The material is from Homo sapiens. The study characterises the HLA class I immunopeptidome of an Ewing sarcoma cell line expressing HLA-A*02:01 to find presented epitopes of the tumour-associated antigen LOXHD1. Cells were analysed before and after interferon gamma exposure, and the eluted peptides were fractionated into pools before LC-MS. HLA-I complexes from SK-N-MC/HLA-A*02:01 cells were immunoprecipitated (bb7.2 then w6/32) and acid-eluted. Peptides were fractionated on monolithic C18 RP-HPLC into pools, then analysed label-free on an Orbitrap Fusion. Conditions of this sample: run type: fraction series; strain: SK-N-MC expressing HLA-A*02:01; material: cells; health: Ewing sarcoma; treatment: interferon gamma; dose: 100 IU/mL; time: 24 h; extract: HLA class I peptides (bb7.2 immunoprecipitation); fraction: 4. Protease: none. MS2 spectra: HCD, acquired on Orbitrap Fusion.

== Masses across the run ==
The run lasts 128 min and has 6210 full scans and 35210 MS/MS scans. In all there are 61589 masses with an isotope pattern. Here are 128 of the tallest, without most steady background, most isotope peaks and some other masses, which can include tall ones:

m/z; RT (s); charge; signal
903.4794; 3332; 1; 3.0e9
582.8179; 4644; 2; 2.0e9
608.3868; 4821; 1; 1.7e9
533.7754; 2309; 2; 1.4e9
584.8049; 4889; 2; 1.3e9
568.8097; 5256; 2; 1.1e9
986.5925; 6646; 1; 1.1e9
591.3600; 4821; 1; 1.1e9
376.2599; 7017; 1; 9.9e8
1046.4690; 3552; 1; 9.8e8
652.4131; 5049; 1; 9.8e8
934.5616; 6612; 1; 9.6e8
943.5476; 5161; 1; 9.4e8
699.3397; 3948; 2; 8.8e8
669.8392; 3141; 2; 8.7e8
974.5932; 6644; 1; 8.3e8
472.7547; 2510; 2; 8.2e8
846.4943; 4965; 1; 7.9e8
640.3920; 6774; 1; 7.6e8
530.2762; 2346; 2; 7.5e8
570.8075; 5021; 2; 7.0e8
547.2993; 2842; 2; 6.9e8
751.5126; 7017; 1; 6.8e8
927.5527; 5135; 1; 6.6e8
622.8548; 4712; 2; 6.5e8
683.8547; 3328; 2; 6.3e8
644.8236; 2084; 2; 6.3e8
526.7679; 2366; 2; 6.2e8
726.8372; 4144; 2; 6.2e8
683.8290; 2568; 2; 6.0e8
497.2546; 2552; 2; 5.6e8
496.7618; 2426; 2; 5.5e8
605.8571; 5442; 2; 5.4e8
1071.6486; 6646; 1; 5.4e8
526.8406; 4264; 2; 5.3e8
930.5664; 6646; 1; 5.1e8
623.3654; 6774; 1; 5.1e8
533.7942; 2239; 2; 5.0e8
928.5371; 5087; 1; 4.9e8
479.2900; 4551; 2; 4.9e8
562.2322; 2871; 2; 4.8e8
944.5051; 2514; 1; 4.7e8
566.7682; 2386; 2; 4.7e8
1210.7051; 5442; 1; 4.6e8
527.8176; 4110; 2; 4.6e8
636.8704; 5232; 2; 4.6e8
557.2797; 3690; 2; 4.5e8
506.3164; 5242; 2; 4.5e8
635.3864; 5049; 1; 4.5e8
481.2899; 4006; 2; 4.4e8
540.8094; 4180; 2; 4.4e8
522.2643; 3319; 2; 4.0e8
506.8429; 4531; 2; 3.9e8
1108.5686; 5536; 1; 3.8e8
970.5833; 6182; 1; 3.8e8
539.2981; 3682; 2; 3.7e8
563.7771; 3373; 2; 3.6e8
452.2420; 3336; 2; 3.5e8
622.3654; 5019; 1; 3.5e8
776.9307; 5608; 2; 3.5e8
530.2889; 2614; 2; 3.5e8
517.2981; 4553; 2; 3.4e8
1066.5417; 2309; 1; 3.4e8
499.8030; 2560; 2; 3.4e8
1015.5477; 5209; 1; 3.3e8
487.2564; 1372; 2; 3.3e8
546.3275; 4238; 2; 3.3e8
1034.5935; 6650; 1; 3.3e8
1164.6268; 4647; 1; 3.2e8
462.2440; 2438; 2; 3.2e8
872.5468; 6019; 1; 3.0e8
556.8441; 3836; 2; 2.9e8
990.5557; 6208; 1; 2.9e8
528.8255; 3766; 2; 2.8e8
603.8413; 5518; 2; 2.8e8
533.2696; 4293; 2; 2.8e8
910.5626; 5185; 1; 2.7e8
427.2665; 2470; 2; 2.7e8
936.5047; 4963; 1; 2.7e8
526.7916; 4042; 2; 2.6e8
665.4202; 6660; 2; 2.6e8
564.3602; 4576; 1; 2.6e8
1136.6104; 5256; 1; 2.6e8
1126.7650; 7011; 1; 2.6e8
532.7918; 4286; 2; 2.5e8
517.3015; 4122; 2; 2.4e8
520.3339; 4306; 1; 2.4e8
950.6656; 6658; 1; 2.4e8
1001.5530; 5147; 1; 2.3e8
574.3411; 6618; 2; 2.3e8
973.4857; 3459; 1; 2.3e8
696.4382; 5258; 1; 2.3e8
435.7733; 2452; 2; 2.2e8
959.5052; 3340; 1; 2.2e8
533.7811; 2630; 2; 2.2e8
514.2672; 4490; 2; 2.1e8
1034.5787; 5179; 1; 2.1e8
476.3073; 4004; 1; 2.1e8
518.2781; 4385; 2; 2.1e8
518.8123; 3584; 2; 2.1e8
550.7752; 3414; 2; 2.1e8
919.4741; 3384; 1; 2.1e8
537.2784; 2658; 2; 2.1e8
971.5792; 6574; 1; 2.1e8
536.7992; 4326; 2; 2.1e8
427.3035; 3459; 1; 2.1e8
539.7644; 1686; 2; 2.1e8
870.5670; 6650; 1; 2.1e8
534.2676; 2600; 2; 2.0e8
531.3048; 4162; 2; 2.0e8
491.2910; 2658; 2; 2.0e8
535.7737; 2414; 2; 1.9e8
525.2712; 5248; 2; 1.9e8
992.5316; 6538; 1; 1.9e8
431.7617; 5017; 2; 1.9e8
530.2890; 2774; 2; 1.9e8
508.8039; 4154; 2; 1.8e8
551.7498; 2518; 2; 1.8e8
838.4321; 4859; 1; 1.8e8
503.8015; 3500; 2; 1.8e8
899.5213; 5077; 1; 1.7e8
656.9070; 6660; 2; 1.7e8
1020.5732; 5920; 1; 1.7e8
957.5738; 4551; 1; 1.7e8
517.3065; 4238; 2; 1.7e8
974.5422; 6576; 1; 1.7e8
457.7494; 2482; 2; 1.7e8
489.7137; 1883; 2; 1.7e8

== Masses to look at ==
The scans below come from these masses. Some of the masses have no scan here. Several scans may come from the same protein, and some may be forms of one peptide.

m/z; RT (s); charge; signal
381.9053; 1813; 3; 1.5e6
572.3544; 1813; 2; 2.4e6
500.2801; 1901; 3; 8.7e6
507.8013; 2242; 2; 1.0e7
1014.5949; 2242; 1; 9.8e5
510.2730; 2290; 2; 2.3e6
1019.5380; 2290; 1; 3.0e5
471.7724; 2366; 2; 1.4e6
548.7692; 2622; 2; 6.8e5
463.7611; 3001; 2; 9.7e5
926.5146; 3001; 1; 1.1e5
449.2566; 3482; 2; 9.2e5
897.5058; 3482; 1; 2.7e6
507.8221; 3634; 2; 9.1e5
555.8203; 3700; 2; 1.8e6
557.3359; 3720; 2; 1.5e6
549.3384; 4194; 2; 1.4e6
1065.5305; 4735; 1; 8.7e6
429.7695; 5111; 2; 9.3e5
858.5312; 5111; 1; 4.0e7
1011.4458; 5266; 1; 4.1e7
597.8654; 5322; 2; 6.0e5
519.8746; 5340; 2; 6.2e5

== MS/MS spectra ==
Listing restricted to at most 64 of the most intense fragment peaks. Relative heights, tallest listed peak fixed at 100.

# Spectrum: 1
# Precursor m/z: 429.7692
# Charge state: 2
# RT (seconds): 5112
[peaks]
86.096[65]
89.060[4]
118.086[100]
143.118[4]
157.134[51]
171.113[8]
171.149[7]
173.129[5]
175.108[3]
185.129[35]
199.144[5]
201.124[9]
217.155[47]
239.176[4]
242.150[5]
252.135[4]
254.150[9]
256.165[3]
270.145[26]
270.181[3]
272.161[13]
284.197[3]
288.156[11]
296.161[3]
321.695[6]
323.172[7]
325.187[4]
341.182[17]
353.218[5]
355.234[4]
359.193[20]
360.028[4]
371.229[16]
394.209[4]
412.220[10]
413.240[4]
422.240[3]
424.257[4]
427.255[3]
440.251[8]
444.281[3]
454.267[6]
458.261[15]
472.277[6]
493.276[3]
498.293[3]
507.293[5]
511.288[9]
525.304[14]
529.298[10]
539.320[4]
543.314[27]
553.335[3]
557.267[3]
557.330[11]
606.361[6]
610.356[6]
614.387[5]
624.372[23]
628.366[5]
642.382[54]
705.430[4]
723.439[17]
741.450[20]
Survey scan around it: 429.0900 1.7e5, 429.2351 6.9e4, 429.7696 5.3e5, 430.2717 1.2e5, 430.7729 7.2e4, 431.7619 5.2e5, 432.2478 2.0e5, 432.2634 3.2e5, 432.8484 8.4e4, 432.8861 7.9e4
Interpreted peaks:
mz,ion
118.086,y1 +V
217.155,y2 +V
185.129,b2 +AL
272.161,b3 +S
359.193,b4 +S
472.277,b5 +L
543.314,b6 +A
642.382,b7 +V
741.450,b8 +V
199.144,y2-H2O
254.150,b3-H2O
341.182,b4-H2O
454.267,b5-H2O
525.304,b6-H2O
624.372,b7-H2O
723.439,b8-H2O
157.134,a2
444.281,a5
614.387,a7
143.118,internal AV-CO
171.113,internal AV
173.129,internal LS-CO
201.124,internal LS
270.145,internal LSS-H2O
270.181,internal AVV
284.197,internal LAV
288.156,internal LSS
371.229,internal SLAV
86.096,immonium L/I
Peptide: ALSSLAVVV - 99%
Protein: Focadhesin (FOCAD, Q5VW36)

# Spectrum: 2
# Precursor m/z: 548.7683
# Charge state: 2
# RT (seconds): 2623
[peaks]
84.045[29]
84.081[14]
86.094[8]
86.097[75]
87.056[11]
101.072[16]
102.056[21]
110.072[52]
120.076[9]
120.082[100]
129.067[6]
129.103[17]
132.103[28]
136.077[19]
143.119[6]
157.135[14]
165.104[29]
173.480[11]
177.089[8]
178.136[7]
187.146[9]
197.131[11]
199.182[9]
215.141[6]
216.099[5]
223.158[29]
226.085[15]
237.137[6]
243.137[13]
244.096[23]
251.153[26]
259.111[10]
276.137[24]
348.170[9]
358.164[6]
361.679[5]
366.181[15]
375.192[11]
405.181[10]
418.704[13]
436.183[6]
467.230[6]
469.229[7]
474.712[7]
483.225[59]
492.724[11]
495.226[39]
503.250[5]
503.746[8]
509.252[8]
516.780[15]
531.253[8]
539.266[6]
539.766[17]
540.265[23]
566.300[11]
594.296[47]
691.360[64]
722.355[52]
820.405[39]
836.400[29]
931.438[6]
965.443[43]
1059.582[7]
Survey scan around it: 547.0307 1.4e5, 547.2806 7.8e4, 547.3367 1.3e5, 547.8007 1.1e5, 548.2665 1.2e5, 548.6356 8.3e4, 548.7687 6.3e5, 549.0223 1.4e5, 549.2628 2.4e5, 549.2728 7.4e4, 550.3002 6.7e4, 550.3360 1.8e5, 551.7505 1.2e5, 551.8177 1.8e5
Interpreted peaks:
mz,ion
132.103,y1 +I
375.192,y3 +NE
503.250,y4 +Q
251.153,b2 +HI
366.181,b3 +D
495.226,b4 +E
594.296,b5 +V
722.355,b6 +Q
361.679,b6++
836.400,b7 +N
418.704,b7++
965.443,b8 +E
483.225,b8++
243.137,y2-H2O
358.164,y3-NH3
348.170,b3-H2O
474.712,b8-NH3++
223.158,a2
467.230,a4
566.300,a5
539.766,p-H2O++
540.265,p-NH3++
216.099,internal NE-CO
226.085,internal NE-H2O
244.096,internal NE
84.045,immonium E-H2O
86.097,immonium L/I
87.056,immonium N
101.072,immonium Q
102.056,immonium E
110.072,immonium H
Peptide: HIDEVQNEI - 99%
Protein: Protein SET (SET, Q01105) (or a close relative)

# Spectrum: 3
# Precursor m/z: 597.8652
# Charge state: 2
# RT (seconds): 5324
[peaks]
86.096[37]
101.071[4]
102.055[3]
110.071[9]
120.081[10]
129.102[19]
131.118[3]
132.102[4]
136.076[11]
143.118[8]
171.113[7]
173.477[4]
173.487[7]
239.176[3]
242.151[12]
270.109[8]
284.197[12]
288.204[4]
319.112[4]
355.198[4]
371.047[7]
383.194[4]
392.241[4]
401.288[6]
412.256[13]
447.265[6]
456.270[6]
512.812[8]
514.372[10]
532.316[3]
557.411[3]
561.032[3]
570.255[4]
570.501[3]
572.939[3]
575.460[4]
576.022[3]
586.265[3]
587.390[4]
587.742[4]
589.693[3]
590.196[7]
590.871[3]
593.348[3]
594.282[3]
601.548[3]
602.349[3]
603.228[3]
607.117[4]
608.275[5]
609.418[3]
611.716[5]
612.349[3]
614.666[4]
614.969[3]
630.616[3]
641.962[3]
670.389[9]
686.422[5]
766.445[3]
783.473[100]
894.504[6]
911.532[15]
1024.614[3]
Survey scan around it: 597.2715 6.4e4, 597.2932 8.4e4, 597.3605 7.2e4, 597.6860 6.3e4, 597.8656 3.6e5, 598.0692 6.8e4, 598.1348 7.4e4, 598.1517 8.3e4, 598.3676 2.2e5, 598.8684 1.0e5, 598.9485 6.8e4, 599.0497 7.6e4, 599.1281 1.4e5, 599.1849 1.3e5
Interpreted peaks:
mz,ion
132.102,y1 +L
288.204,y2 +R
401.288,y3 +I
514.372,y4 +I
686.422,y6 +GD
783.473,y7 +P
392.241,y7++
911.532,y8 +Q
456.270,y8++
1024.614,y9 +I
512.812,y9++
171.113,b2 +GL
284.197,b3 +I
412.256,b4 +Q
532.316,b10++
766.445,y7-NH3
894.504,y8-NH3
447.265,y8-H2O++
143.118,a2
242.151,internal IQ
270.109,internal PGD
383.194,internal PGDI
86.096,immonium L/I
101.071,immonium Q
Peptide: GLIQPGDIIRL - 99%
Protein: SOSS complex subunit B2 (NABP1, Q96AH0)

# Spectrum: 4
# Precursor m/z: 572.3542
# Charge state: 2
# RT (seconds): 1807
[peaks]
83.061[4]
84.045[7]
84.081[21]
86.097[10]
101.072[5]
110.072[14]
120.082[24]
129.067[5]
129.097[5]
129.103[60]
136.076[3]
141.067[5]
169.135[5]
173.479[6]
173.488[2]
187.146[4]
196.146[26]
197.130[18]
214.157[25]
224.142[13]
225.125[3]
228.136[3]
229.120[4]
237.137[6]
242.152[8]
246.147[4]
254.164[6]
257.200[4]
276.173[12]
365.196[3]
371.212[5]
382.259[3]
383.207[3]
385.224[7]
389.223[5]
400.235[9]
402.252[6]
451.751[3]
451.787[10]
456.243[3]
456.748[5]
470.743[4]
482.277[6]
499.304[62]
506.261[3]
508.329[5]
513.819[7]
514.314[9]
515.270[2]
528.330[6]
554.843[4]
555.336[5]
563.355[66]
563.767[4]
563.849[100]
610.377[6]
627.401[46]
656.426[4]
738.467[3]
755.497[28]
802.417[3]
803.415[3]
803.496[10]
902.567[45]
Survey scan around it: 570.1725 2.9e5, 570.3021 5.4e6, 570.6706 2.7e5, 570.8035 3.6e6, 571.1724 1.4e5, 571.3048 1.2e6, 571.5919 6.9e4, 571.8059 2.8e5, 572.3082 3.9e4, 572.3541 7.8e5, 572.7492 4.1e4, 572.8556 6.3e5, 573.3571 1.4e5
Interpreted peaks:
mz,ion
246.147,y2 +QV
402.252,y3 +R
499.304,y4 +P
627.401,y5 +K
755.497,y6 +K
902.567,y7 +F
451.787,y7++
508.329,y8++ +L
242.152,b2 +QL
389.223,b3 +F
513.819,b8++
228.136,y2-H2O
229.120,y2-NH3
385.224,y3-NH3
482.277,y4-NH3
610.377,y5-NH3
738.467,y6-NH3
224.142,b2-H2O
225.125,b2-NH3
371.212,b3-H2O
101.072,a1
214.157,a2
563.355,p-H2O++
563.849,p-NH3++
254.164,internal PR
257.200,internal KK
276.173,internal FK
382.259,internal KPR
84.045,immonium Q-NH3
84.081,immonium K-NH3
86.097,immonium L/I
120.082,immonium F
Peptide: QLFKKPRQV - 99%
Protein: Splicing factor ESS-2 homolog (ESS2, Q96DF8)

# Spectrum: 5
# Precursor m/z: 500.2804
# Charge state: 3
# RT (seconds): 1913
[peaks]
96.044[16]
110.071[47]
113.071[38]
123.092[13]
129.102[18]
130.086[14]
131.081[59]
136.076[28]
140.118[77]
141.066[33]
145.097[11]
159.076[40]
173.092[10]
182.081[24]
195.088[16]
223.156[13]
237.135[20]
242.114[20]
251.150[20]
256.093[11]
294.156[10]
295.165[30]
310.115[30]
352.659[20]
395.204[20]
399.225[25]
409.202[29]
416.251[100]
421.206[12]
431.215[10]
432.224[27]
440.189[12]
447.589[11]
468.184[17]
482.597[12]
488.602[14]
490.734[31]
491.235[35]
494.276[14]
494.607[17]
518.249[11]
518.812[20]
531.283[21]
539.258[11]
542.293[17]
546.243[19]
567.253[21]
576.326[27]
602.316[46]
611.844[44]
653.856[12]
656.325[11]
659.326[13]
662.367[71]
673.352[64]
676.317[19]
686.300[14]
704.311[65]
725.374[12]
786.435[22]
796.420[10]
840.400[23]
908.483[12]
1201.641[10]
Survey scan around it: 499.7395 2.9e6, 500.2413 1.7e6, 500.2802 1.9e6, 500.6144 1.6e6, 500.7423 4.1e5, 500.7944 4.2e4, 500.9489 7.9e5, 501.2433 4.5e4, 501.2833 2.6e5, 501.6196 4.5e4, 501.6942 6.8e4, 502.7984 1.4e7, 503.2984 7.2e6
Interpreted peaks: none made
Peptide: unidentified

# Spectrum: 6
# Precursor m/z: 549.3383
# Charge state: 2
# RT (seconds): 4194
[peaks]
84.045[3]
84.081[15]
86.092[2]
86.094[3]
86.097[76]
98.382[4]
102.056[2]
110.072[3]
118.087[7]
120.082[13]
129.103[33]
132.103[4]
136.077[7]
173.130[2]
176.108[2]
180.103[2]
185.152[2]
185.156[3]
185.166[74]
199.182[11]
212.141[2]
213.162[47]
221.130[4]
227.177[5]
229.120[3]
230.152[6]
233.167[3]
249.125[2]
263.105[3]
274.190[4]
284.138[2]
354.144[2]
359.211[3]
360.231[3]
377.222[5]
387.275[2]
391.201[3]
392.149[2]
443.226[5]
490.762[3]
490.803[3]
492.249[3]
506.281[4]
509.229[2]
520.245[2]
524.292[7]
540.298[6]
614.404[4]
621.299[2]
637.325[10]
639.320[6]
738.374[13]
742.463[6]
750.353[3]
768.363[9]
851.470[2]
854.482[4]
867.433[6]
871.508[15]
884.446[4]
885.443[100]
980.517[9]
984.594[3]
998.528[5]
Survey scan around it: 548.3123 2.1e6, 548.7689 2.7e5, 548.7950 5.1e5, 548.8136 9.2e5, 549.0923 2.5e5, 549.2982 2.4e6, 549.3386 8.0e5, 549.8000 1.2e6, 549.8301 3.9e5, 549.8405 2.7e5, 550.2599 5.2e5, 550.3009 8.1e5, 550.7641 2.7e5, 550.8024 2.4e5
Interpreted peaks:
mz,ion
118.087,y1 +V
274.190,y2 +R
387.275,y3 +I
614.404,y5 +NL
742.463,y6 +Q
871.508,y7 +E
984.594,y8 +L
227.177,b2 +LL
490.803,b8++
854.482,y7-NH3
199.182,a2
84.045,immonium E-H2O
86.097,immonium L/I
102.056,immonium E
Peptide: LLEQNLIRV - 99%
Protein: 26S proteasome non-ATPase regulatory subunit 11 (PSMD11, O00231)
Likely co-fragmented peptide: VIFTKFDEV/2 at m/z 549.30, with b2 213.162, b3 360.231, y4 509.229, y5 637.325, y6 738.374, b7 851.470, y7 885.443, b8 980.517, y8 998.528

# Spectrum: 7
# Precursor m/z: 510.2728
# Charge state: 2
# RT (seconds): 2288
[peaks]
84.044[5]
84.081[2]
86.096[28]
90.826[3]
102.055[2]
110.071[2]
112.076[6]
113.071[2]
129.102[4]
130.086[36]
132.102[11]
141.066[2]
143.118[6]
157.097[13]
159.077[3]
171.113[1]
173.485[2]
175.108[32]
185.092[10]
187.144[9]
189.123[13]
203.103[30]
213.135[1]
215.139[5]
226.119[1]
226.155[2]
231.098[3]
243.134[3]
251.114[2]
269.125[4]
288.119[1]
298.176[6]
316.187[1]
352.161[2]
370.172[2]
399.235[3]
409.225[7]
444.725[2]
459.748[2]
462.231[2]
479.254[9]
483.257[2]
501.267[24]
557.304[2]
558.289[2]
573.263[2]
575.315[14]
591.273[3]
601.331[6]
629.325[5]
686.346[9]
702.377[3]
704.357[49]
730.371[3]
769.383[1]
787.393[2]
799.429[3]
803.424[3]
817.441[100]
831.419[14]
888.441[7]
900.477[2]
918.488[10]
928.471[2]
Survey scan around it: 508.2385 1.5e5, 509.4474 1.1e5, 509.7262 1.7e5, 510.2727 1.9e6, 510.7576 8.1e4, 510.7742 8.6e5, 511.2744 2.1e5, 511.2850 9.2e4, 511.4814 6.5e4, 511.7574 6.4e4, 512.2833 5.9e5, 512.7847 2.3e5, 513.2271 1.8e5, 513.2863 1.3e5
Interpreted peaks:
mz,ion
132.102,y1 +L
189.123,y2 +G
575.315,y5 +RTE
704.357,y6 +E
817.441,y7 +L
409.225,y7++
918.488,y8 +T
459.748,y8++
203.103,b2 +TT
316.187,b3 +L
601.331,b5 +ER
702.377,b6 +T
831.419,b7 +E
888.441,b8 +G
444.725,b8++
171.113,y2-H2O
557.304,y5-H2O
558.289,y5-NH3
686.346,y6-H2O
799.429,y7-H2O
900.477,y8-H2O
185.092,b2-H2O
298.176,b3-H2O
175.108,a2
803.424,a7
501.267,p-H2O++
187.144,internal TL-CO
215.139,internal TL
231.098,internal TE
243.134,internal LE
288.119,internal TEG
399.235,internal LER
84.044,immonium E-H2O
86.096,immonium L/I
102.055,immonium E
Peptide: TTLERTEGL - 99%
Protein: Eukaryotic translation initiation factor 2 subunit 1 (EIF2S1, P05198)

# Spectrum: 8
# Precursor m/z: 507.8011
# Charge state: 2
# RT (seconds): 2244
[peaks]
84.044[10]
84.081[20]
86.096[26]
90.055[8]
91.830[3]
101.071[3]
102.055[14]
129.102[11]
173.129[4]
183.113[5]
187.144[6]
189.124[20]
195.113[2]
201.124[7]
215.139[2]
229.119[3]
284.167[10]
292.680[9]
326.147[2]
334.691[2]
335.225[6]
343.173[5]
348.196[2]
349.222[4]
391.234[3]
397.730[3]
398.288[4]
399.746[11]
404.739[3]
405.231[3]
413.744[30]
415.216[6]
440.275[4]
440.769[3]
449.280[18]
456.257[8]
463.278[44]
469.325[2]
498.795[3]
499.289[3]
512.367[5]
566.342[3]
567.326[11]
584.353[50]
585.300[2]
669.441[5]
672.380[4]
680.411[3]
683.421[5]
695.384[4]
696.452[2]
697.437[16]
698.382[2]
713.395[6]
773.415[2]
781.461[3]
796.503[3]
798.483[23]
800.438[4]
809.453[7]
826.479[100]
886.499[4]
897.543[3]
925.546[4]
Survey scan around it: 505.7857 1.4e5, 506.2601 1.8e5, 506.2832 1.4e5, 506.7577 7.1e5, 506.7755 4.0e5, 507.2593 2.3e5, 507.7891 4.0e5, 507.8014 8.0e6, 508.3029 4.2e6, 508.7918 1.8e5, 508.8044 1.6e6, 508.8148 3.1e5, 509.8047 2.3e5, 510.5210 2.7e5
Interpreted peaks:
mz,ion
90.055,y1 +A
189.124,y2 +V
773.415,y7
886.499,y8 +I
398.288,b3 +KIR
469.325,b4 +A
584.353,b5 +D
292.680,b5++
697.437,b6 +I
349.222,b6++
826.479,b7 +E
413.744,b7++
925.546,b8 +V
463.278,b8++
566.342,b5-H2O
567.326,b5-NH3
284.167,b5-NH3++
680.411,b6-NH3
809.453,b7-NH3
404.739,b7-H2O++
405.231,b7-NH3++
669.441,a6
798.483,a7
498.795,p-H2O++
499.289,p-NH3++
201.124,internal DI-CO
229.119,internal DI
343.173,internal RAD
456.257,internal IRAD
84.044,immonium E-H2O
84.081,immonium K-NH3
86.096,immonium L/I
102.055,immonium E
Peptide: KIRADIEVA - 99%
Protein: Eukaryotic translation initiation factor 2 subunit 1 (EIF2S1, P05198)

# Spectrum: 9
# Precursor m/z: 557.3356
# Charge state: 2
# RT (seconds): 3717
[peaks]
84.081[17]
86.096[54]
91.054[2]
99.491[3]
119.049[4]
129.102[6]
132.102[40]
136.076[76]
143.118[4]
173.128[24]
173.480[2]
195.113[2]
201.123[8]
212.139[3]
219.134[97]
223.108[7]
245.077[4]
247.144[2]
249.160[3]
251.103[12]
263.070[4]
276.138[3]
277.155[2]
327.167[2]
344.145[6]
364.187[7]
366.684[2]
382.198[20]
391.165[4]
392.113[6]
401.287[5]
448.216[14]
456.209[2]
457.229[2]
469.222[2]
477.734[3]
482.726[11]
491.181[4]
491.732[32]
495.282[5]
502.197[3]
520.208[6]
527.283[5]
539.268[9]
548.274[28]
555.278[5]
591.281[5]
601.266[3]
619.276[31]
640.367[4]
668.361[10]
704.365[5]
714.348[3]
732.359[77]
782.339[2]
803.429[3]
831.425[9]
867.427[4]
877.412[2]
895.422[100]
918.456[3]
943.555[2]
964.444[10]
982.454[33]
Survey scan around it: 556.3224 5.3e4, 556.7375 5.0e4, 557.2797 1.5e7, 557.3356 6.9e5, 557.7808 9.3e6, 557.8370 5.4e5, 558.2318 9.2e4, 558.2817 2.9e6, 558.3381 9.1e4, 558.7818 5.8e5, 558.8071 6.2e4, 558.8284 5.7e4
Interpreted peaks:
mz,ion
132.102,y1 +L
401.287,y3 +IR
943.555,y8
143.118,a2
84.081,immonium K-NH3
86.096,immonium L/I
Peptide: GIGEIKDIRL - 40%
Protein: Protein wntless homolog (WLS, Q5T9L3), if the peptide is right
Likely co-fragmented peptide: KM(+15.99)DEVLYSI/2 at m/z 557.28, with y2 219.134, b2 276.138, y3 382.198, b3 391.165, y4 495.282, b4 520.208, b5 619.276, b6 732.359, b7 895.422, b8 982.454

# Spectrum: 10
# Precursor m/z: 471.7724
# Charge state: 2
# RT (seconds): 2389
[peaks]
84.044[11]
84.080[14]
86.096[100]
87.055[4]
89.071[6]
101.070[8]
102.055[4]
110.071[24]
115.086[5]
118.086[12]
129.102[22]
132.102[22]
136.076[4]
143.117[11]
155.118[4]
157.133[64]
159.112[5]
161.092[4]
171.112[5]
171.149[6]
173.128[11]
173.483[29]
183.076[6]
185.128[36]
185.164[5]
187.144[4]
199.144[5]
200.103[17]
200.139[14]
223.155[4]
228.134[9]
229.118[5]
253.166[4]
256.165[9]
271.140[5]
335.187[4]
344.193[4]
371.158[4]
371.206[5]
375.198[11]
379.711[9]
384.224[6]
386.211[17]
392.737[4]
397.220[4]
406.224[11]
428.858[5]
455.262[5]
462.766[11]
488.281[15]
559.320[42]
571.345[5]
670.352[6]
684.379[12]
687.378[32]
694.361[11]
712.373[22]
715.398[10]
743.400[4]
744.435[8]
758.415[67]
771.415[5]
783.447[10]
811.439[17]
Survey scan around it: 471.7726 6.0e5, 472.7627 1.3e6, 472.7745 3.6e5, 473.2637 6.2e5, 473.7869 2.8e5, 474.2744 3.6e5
Interpreted peaks:
mz,ion
375.198,y3 +REA
488.281,y4 +I
559.320,y5 +A
687.378,y6 +Q
344.193,y6++
758.415,y7 +A
379.711,y7++
185.128,b2 +AL
256.165,b3 +A
384.224,b4 +Q
455.262,b5 +A
670.352,y6-NH3
335.187,y6-H2O++
157.133,a2
462.766,p-H2O++
200.103,internal AQ
271.140,internal AQA
84.044,immonium E-H2O
86.096,immonium L/I
101.070,immonium Q
102.055,immonium E
Peptide: ALAQAIREA - 99%
Protein: Band 4.1-like protein 2 (EPB41L2, O43491)

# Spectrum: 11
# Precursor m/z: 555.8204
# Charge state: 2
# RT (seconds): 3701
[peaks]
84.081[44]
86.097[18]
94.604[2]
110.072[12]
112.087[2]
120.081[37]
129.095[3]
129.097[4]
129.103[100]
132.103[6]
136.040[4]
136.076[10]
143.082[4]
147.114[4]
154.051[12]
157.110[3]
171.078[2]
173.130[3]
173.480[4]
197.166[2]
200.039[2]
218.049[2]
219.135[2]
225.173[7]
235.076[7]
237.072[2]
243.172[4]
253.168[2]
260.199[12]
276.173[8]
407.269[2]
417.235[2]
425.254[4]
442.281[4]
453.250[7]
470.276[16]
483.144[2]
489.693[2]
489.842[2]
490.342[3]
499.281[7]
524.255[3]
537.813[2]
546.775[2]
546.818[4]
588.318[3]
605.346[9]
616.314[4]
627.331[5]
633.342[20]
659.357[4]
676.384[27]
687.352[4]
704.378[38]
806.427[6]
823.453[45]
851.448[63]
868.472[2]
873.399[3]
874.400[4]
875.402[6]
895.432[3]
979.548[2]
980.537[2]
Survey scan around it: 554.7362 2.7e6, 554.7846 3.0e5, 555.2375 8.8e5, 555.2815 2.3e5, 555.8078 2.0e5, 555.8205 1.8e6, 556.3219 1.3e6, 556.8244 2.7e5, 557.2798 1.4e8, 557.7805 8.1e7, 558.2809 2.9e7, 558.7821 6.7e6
Interpreted peaks:
mz,ion
132.103,y1 +L
260.199,y2 +K
407.269,y3 +F
470.276,b4
633.342,b5 +Y
704.378,b6 +A
851.448,b7 +F
979.548,b8 +K
243.172,y2-NH3
253.168,b2-NH3
453.250,b4-NH3
616.314,b5-NH3
687.352,b6-NH3
442.281,a4
605.346,a5
676.384,a6
823.453,a7
546.818,p-H2O++
84.081,immonium K-NH3
86.097,immonium L/I
112.087,immonium R-NH3
120.081,immonium F
136.076,immonium Y
Peptide: RIAEYAFKL - 99%
Protein: Isocitrate dehydrogenase [NAD] subunit gamma, mitochondrial (IDH3G, P51553)

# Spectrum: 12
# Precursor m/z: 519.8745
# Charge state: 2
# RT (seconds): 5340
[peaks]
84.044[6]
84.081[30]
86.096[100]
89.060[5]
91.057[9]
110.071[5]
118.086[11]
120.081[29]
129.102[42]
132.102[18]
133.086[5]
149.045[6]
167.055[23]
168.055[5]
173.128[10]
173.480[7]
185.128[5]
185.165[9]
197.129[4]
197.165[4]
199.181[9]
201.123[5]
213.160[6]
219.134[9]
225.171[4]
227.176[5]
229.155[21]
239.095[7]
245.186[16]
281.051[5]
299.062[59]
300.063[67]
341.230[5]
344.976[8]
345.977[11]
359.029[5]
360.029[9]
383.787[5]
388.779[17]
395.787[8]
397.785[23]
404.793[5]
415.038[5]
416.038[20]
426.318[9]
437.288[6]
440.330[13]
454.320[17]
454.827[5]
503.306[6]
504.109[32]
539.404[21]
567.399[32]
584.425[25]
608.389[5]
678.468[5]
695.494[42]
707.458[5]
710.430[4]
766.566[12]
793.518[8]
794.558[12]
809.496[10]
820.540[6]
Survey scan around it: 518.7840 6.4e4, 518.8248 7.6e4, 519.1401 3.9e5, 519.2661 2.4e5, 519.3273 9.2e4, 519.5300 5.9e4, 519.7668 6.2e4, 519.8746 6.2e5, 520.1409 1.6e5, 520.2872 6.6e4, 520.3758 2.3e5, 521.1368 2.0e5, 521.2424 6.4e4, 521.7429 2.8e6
Interpreted peaks:
mz,ion
132.102,y1 +L
245.186,y2 +L
341.230,b3 +RLA
567.399,b5 +LL
695.494,b6 +K
794.558,b7 +V
397.785,b7++
227.176,y2-H2O
437.288,b4-NH3
678.468,b6-NH3
388.779,b7-H2O++
539.404,a5
766.566,a7
84.081,immonium K-NH3
86.096,immonium L/I
Peptide: RLALLKVLL - 99%
Protein: Focadhesin (FOCAD, Q5VW36)

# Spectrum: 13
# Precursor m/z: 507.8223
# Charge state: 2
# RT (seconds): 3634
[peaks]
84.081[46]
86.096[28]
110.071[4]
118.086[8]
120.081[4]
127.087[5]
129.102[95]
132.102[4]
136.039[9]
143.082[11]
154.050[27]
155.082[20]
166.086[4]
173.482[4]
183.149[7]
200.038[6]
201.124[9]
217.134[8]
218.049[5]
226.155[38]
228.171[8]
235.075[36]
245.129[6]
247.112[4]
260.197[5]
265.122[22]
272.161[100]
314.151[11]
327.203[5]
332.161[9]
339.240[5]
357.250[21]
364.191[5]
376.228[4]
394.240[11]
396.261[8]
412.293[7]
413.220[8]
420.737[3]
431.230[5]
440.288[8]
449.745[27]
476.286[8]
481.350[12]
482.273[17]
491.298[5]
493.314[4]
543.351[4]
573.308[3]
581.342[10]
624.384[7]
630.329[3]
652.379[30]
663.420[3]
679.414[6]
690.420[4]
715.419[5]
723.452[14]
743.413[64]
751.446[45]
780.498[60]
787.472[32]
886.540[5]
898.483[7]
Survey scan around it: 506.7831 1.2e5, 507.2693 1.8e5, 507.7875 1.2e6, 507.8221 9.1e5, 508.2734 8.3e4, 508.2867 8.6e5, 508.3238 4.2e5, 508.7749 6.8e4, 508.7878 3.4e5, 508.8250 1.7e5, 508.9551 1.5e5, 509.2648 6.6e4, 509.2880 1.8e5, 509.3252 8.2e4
Interpreted peaks:
mz,ion
132.102,y1 +I
260.197,y2 +K
357.250,y3 +P
543.351,y5 +SV
690.420,y6 +F
787.472,y7 +P
394.240,y7++
886.540,y8 +V
228.171,b2 +KV
339.240,y3-H2O
84.081,immonium K-NH3
86.096,immonium L/I
120.081,immonium F
Peptide: KVPFSVPKI - 90%
Protein: Interferon-induced 35 kDa protein (IFI35, P80217)
Likely co-fragmented peptide: SM(+15.99)PKIGIPGV/2 at m/z 507.79, with y1 118.086, b2 235.075, y3 272.161, b5 573.308, b6 630.329, b7 743.413, y8 780.498

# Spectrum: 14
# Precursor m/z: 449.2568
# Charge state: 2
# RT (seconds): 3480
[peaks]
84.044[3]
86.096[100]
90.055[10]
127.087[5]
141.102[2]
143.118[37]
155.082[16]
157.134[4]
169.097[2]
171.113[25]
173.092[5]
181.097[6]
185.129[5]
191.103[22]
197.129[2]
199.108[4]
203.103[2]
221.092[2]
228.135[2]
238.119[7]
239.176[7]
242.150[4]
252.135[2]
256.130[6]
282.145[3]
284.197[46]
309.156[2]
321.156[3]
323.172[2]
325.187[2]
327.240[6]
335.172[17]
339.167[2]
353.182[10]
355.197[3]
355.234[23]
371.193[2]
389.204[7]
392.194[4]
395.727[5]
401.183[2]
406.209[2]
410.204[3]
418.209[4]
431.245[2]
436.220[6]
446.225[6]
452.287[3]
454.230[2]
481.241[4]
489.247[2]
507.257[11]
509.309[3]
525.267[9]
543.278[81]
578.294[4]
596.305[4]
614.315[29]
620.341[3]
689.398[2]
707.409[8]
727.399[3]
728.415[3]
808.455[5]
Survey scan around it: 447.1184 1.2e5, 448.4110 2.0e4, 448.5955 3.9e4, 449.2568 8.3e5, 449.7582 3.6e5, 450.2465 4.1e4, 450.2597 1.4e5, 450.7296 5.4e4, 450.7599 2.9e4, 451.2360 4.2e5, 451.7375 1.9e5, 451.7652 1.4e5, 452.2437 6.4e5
Interpreted peaks:
mz,ion
90.055,y1 +A
191.103,y2 +T
389.204,y4 +PT
446.225,y5 +G
543.278,y6 +P
614.315,y7 +A
727.399,y8 +I
171.113,b2 +GL
284.197,b3 +I
355.234,b4 +A
452.287,b5 +P
509.309,b6 +G
707.409,b8 +PT
808.455,b9 +T
173.092,y2-H2O
371.193,y4-H2O
525.267,y6-H2O
596.305,y7-H2O
689.398,b8-H2O
143.118,a2
327.240,a4
127.087,internal PG-CO
141.102,internal AP-CO
155.082,internal PG
157.134,internal IA-CO
169.097,internal AP
181.097,internal PT-H2O
185.129,internal IA
199.108,internal PT
203.103,internal TT
238.119,internal GPT-H2O
252.135,internal PGP
256.130,internal GPT
323.172,internal APGP
353.182,internal PGPT
454.230,internal PGPTT
86.096,immonium L/I
Peptide: GLIAPGPTTA - 99%
Protein: Protein wntless homolog (WLS, Q5T9L3)

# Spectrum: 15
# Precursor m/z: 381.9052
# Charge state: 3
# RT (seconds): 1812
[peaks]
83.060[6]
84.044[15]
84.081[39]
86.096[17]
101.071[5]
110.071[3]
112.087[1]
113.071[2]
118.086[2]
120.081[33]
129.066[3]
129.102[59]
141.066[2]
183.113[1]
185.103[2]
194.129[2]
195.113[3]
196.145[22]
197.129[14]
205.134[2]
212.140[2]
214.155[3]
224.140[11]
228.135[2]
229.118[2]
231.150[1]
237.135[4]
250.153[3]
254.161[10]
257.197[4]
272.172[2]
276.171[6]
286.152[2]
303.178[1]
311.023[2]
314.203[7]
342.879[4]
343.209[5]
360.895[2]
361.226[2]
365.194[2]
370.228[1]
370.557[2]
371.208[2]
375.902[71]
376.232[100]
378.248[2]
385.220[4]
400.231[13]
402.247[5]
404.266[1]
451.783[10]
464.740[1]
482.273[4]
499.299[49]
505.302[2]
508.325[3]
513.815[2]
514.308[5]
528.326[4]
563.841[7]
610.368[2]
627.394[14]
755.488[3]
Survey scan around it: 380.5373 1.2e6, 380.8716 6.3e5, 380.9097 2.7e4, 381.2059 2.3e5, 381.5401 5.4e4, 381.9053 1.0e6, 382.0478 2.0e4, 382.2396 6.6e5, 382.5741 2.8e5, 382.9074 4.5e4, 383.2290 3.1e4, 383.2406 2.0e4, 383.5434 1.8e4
The same neutral mass as scan 4, in a different charge state and at about the same time. Shared peaks include that scan's b8++, y3, y4, y5, y6, y7++ and y8++.
Interpreted peaks:
mz,ion
118.086,y1 +V
402.247,y3 +RQ
499.299,y4 +P
250.153,y4++
627.394,y5 +K
314.203,y5++
755.488,y6 +K
378.248,y6++
451.783,y7++ +F
508.325,y8++ +L
513.815,b8++
228.135,y2-H2O
229.118,y2-NH3
385.220,y3-NH3
482.273,y4-NH3
610.368,y5-NH3
224.140,b2-H2O
371.208,b3-H2O
505.302,b8-NH3++
101.071,a1
214.155,a2
361.226,a3
375.902,p-H2O+++
376.232,p-NH3+++
254.161,internal PR
257.197,internal KK
276.171,internal FK
404.266,internal FKK
84.044,immonium Q-NH3
84.081,immonium K-NH3
86.096,immonium L/I
112.087,immonium R-NH3
120.081,immonium F
Peptide: QLFKKPRQV - 99%
Protein: Splicing factor ESS-2 homolog (ESS2, Q96DF8)

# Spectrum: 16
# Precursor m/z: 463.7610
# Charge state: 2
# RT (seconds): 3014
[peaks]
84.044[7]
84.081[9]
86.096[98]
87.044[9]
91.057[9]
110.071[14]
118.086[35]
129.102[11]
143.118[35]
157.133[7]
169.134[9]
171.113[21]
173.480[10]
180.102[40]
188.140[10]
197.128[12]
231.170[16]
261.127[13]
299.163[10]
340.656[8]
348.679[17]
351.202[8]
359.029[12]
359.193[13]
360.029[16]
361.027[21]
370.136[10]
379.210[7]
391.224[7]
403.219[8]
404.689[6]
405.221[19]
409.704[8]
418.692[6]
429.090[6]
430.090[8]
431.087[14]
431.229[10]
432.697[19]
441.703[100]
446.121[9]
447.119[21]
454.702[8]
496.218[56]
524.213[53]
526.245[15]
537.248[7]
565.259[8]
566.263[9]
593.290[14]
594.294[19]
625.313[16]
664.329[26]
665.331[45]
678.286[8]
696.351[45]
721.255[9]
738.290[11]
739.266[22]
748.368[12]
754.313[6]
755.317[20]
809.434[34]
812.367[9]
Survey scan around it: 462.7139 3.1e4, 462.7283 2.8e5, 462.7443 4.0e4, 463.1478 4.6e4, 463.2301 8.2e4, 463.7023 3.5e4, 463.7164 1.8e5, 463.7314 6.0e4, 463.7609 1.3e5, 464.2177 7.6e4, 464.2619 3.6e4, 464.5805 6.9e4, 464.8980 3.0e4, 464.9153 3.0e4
Interpreted peaks:
mz,ion
118.086,y1 +V
231.170,y2 +L
379.210,b4
526.245,b5 +M(+15.99)
625.313,b6 +V
696.351,b7 +A
348.679,b7++
809.434,b8 +L
405.221,b8++
157.133,a2
86.096,immonium L/I
110.071,immonium H
Peptide: ALHGM(+15.99)VALV - 99%
Protein: Focadhesin (FOCAD, Q5VW36)

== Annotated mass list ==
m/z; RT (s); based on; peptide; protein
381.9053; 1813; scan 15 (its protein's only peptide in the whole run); QLFKKPRQV; ESS2 (rests on one peptide)
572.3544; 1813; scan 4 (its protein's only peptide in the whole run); QLFKKPRQV; ESS2 (rests on one peptide)
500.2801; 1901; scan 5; unknown; -
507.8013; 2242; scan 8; KIRADIEVA; EIF2S1
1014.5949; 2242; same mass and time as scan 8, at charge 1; KIRADIEVA; EIF2S1
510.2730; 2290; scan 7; TTLERTEGL; EIF2S1
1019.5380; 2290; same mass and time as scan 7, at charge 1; TTLERTEGL; EIF2S1
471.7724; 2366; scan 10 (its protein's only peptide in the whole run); ALAQAIREA; EPB41L2 (rests on one peptide)
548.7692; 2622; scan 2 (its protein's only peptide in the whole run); HIDEVQNEI; SET (or a close relative) (rests on one peptide)
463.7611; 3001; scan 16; ALHGM(+15.99)VALV; FOCAD
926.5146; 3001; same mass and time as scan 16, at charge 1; ALHGM(+15.99)VALV; FOCAD
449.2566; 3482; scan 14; GLIAPGPTTA; WLS
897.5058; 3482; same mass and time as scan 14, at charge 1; GLIAPGPTTA; WLS
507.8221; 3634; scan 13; KVPFSVPKI; IFI35
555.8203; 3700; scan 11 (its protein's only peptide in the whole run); RIAEYAFKL; IDH3G (rests on one peptide)
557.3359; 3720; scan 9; GIGEIKDIRL (only a guess); WLS, if the peptide is right
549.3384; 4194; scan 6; LLEQNLIRV; PSMD11
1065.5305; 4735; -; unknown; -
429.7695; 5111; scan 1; ALSSLAVVV; FOCAD
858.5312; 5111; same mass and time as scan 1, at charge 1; ALSSLAVVV; FOCAD
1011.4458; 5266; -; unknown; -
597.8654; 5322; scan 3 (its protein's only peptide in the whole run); GLIQPGDIIRL; NABP1 (rests on one peptide)
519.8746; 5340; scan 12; RLALLKVLL; FOCAD

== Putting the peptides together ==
- Scans 1, 12 and 16: 3 peptides of Focadhesin (FOCAD, Q5VW36). These scans cover residues 195-203, 963-971 and 1276-1284 of its 1801 residues.
- Scans 7 and 8: 2 peptides of Eukaryotic translation initiation factor 2 subunit 1 (EIF2S1, P05198). These scans cover residues 190-198 and 240-248 of its 315 residues.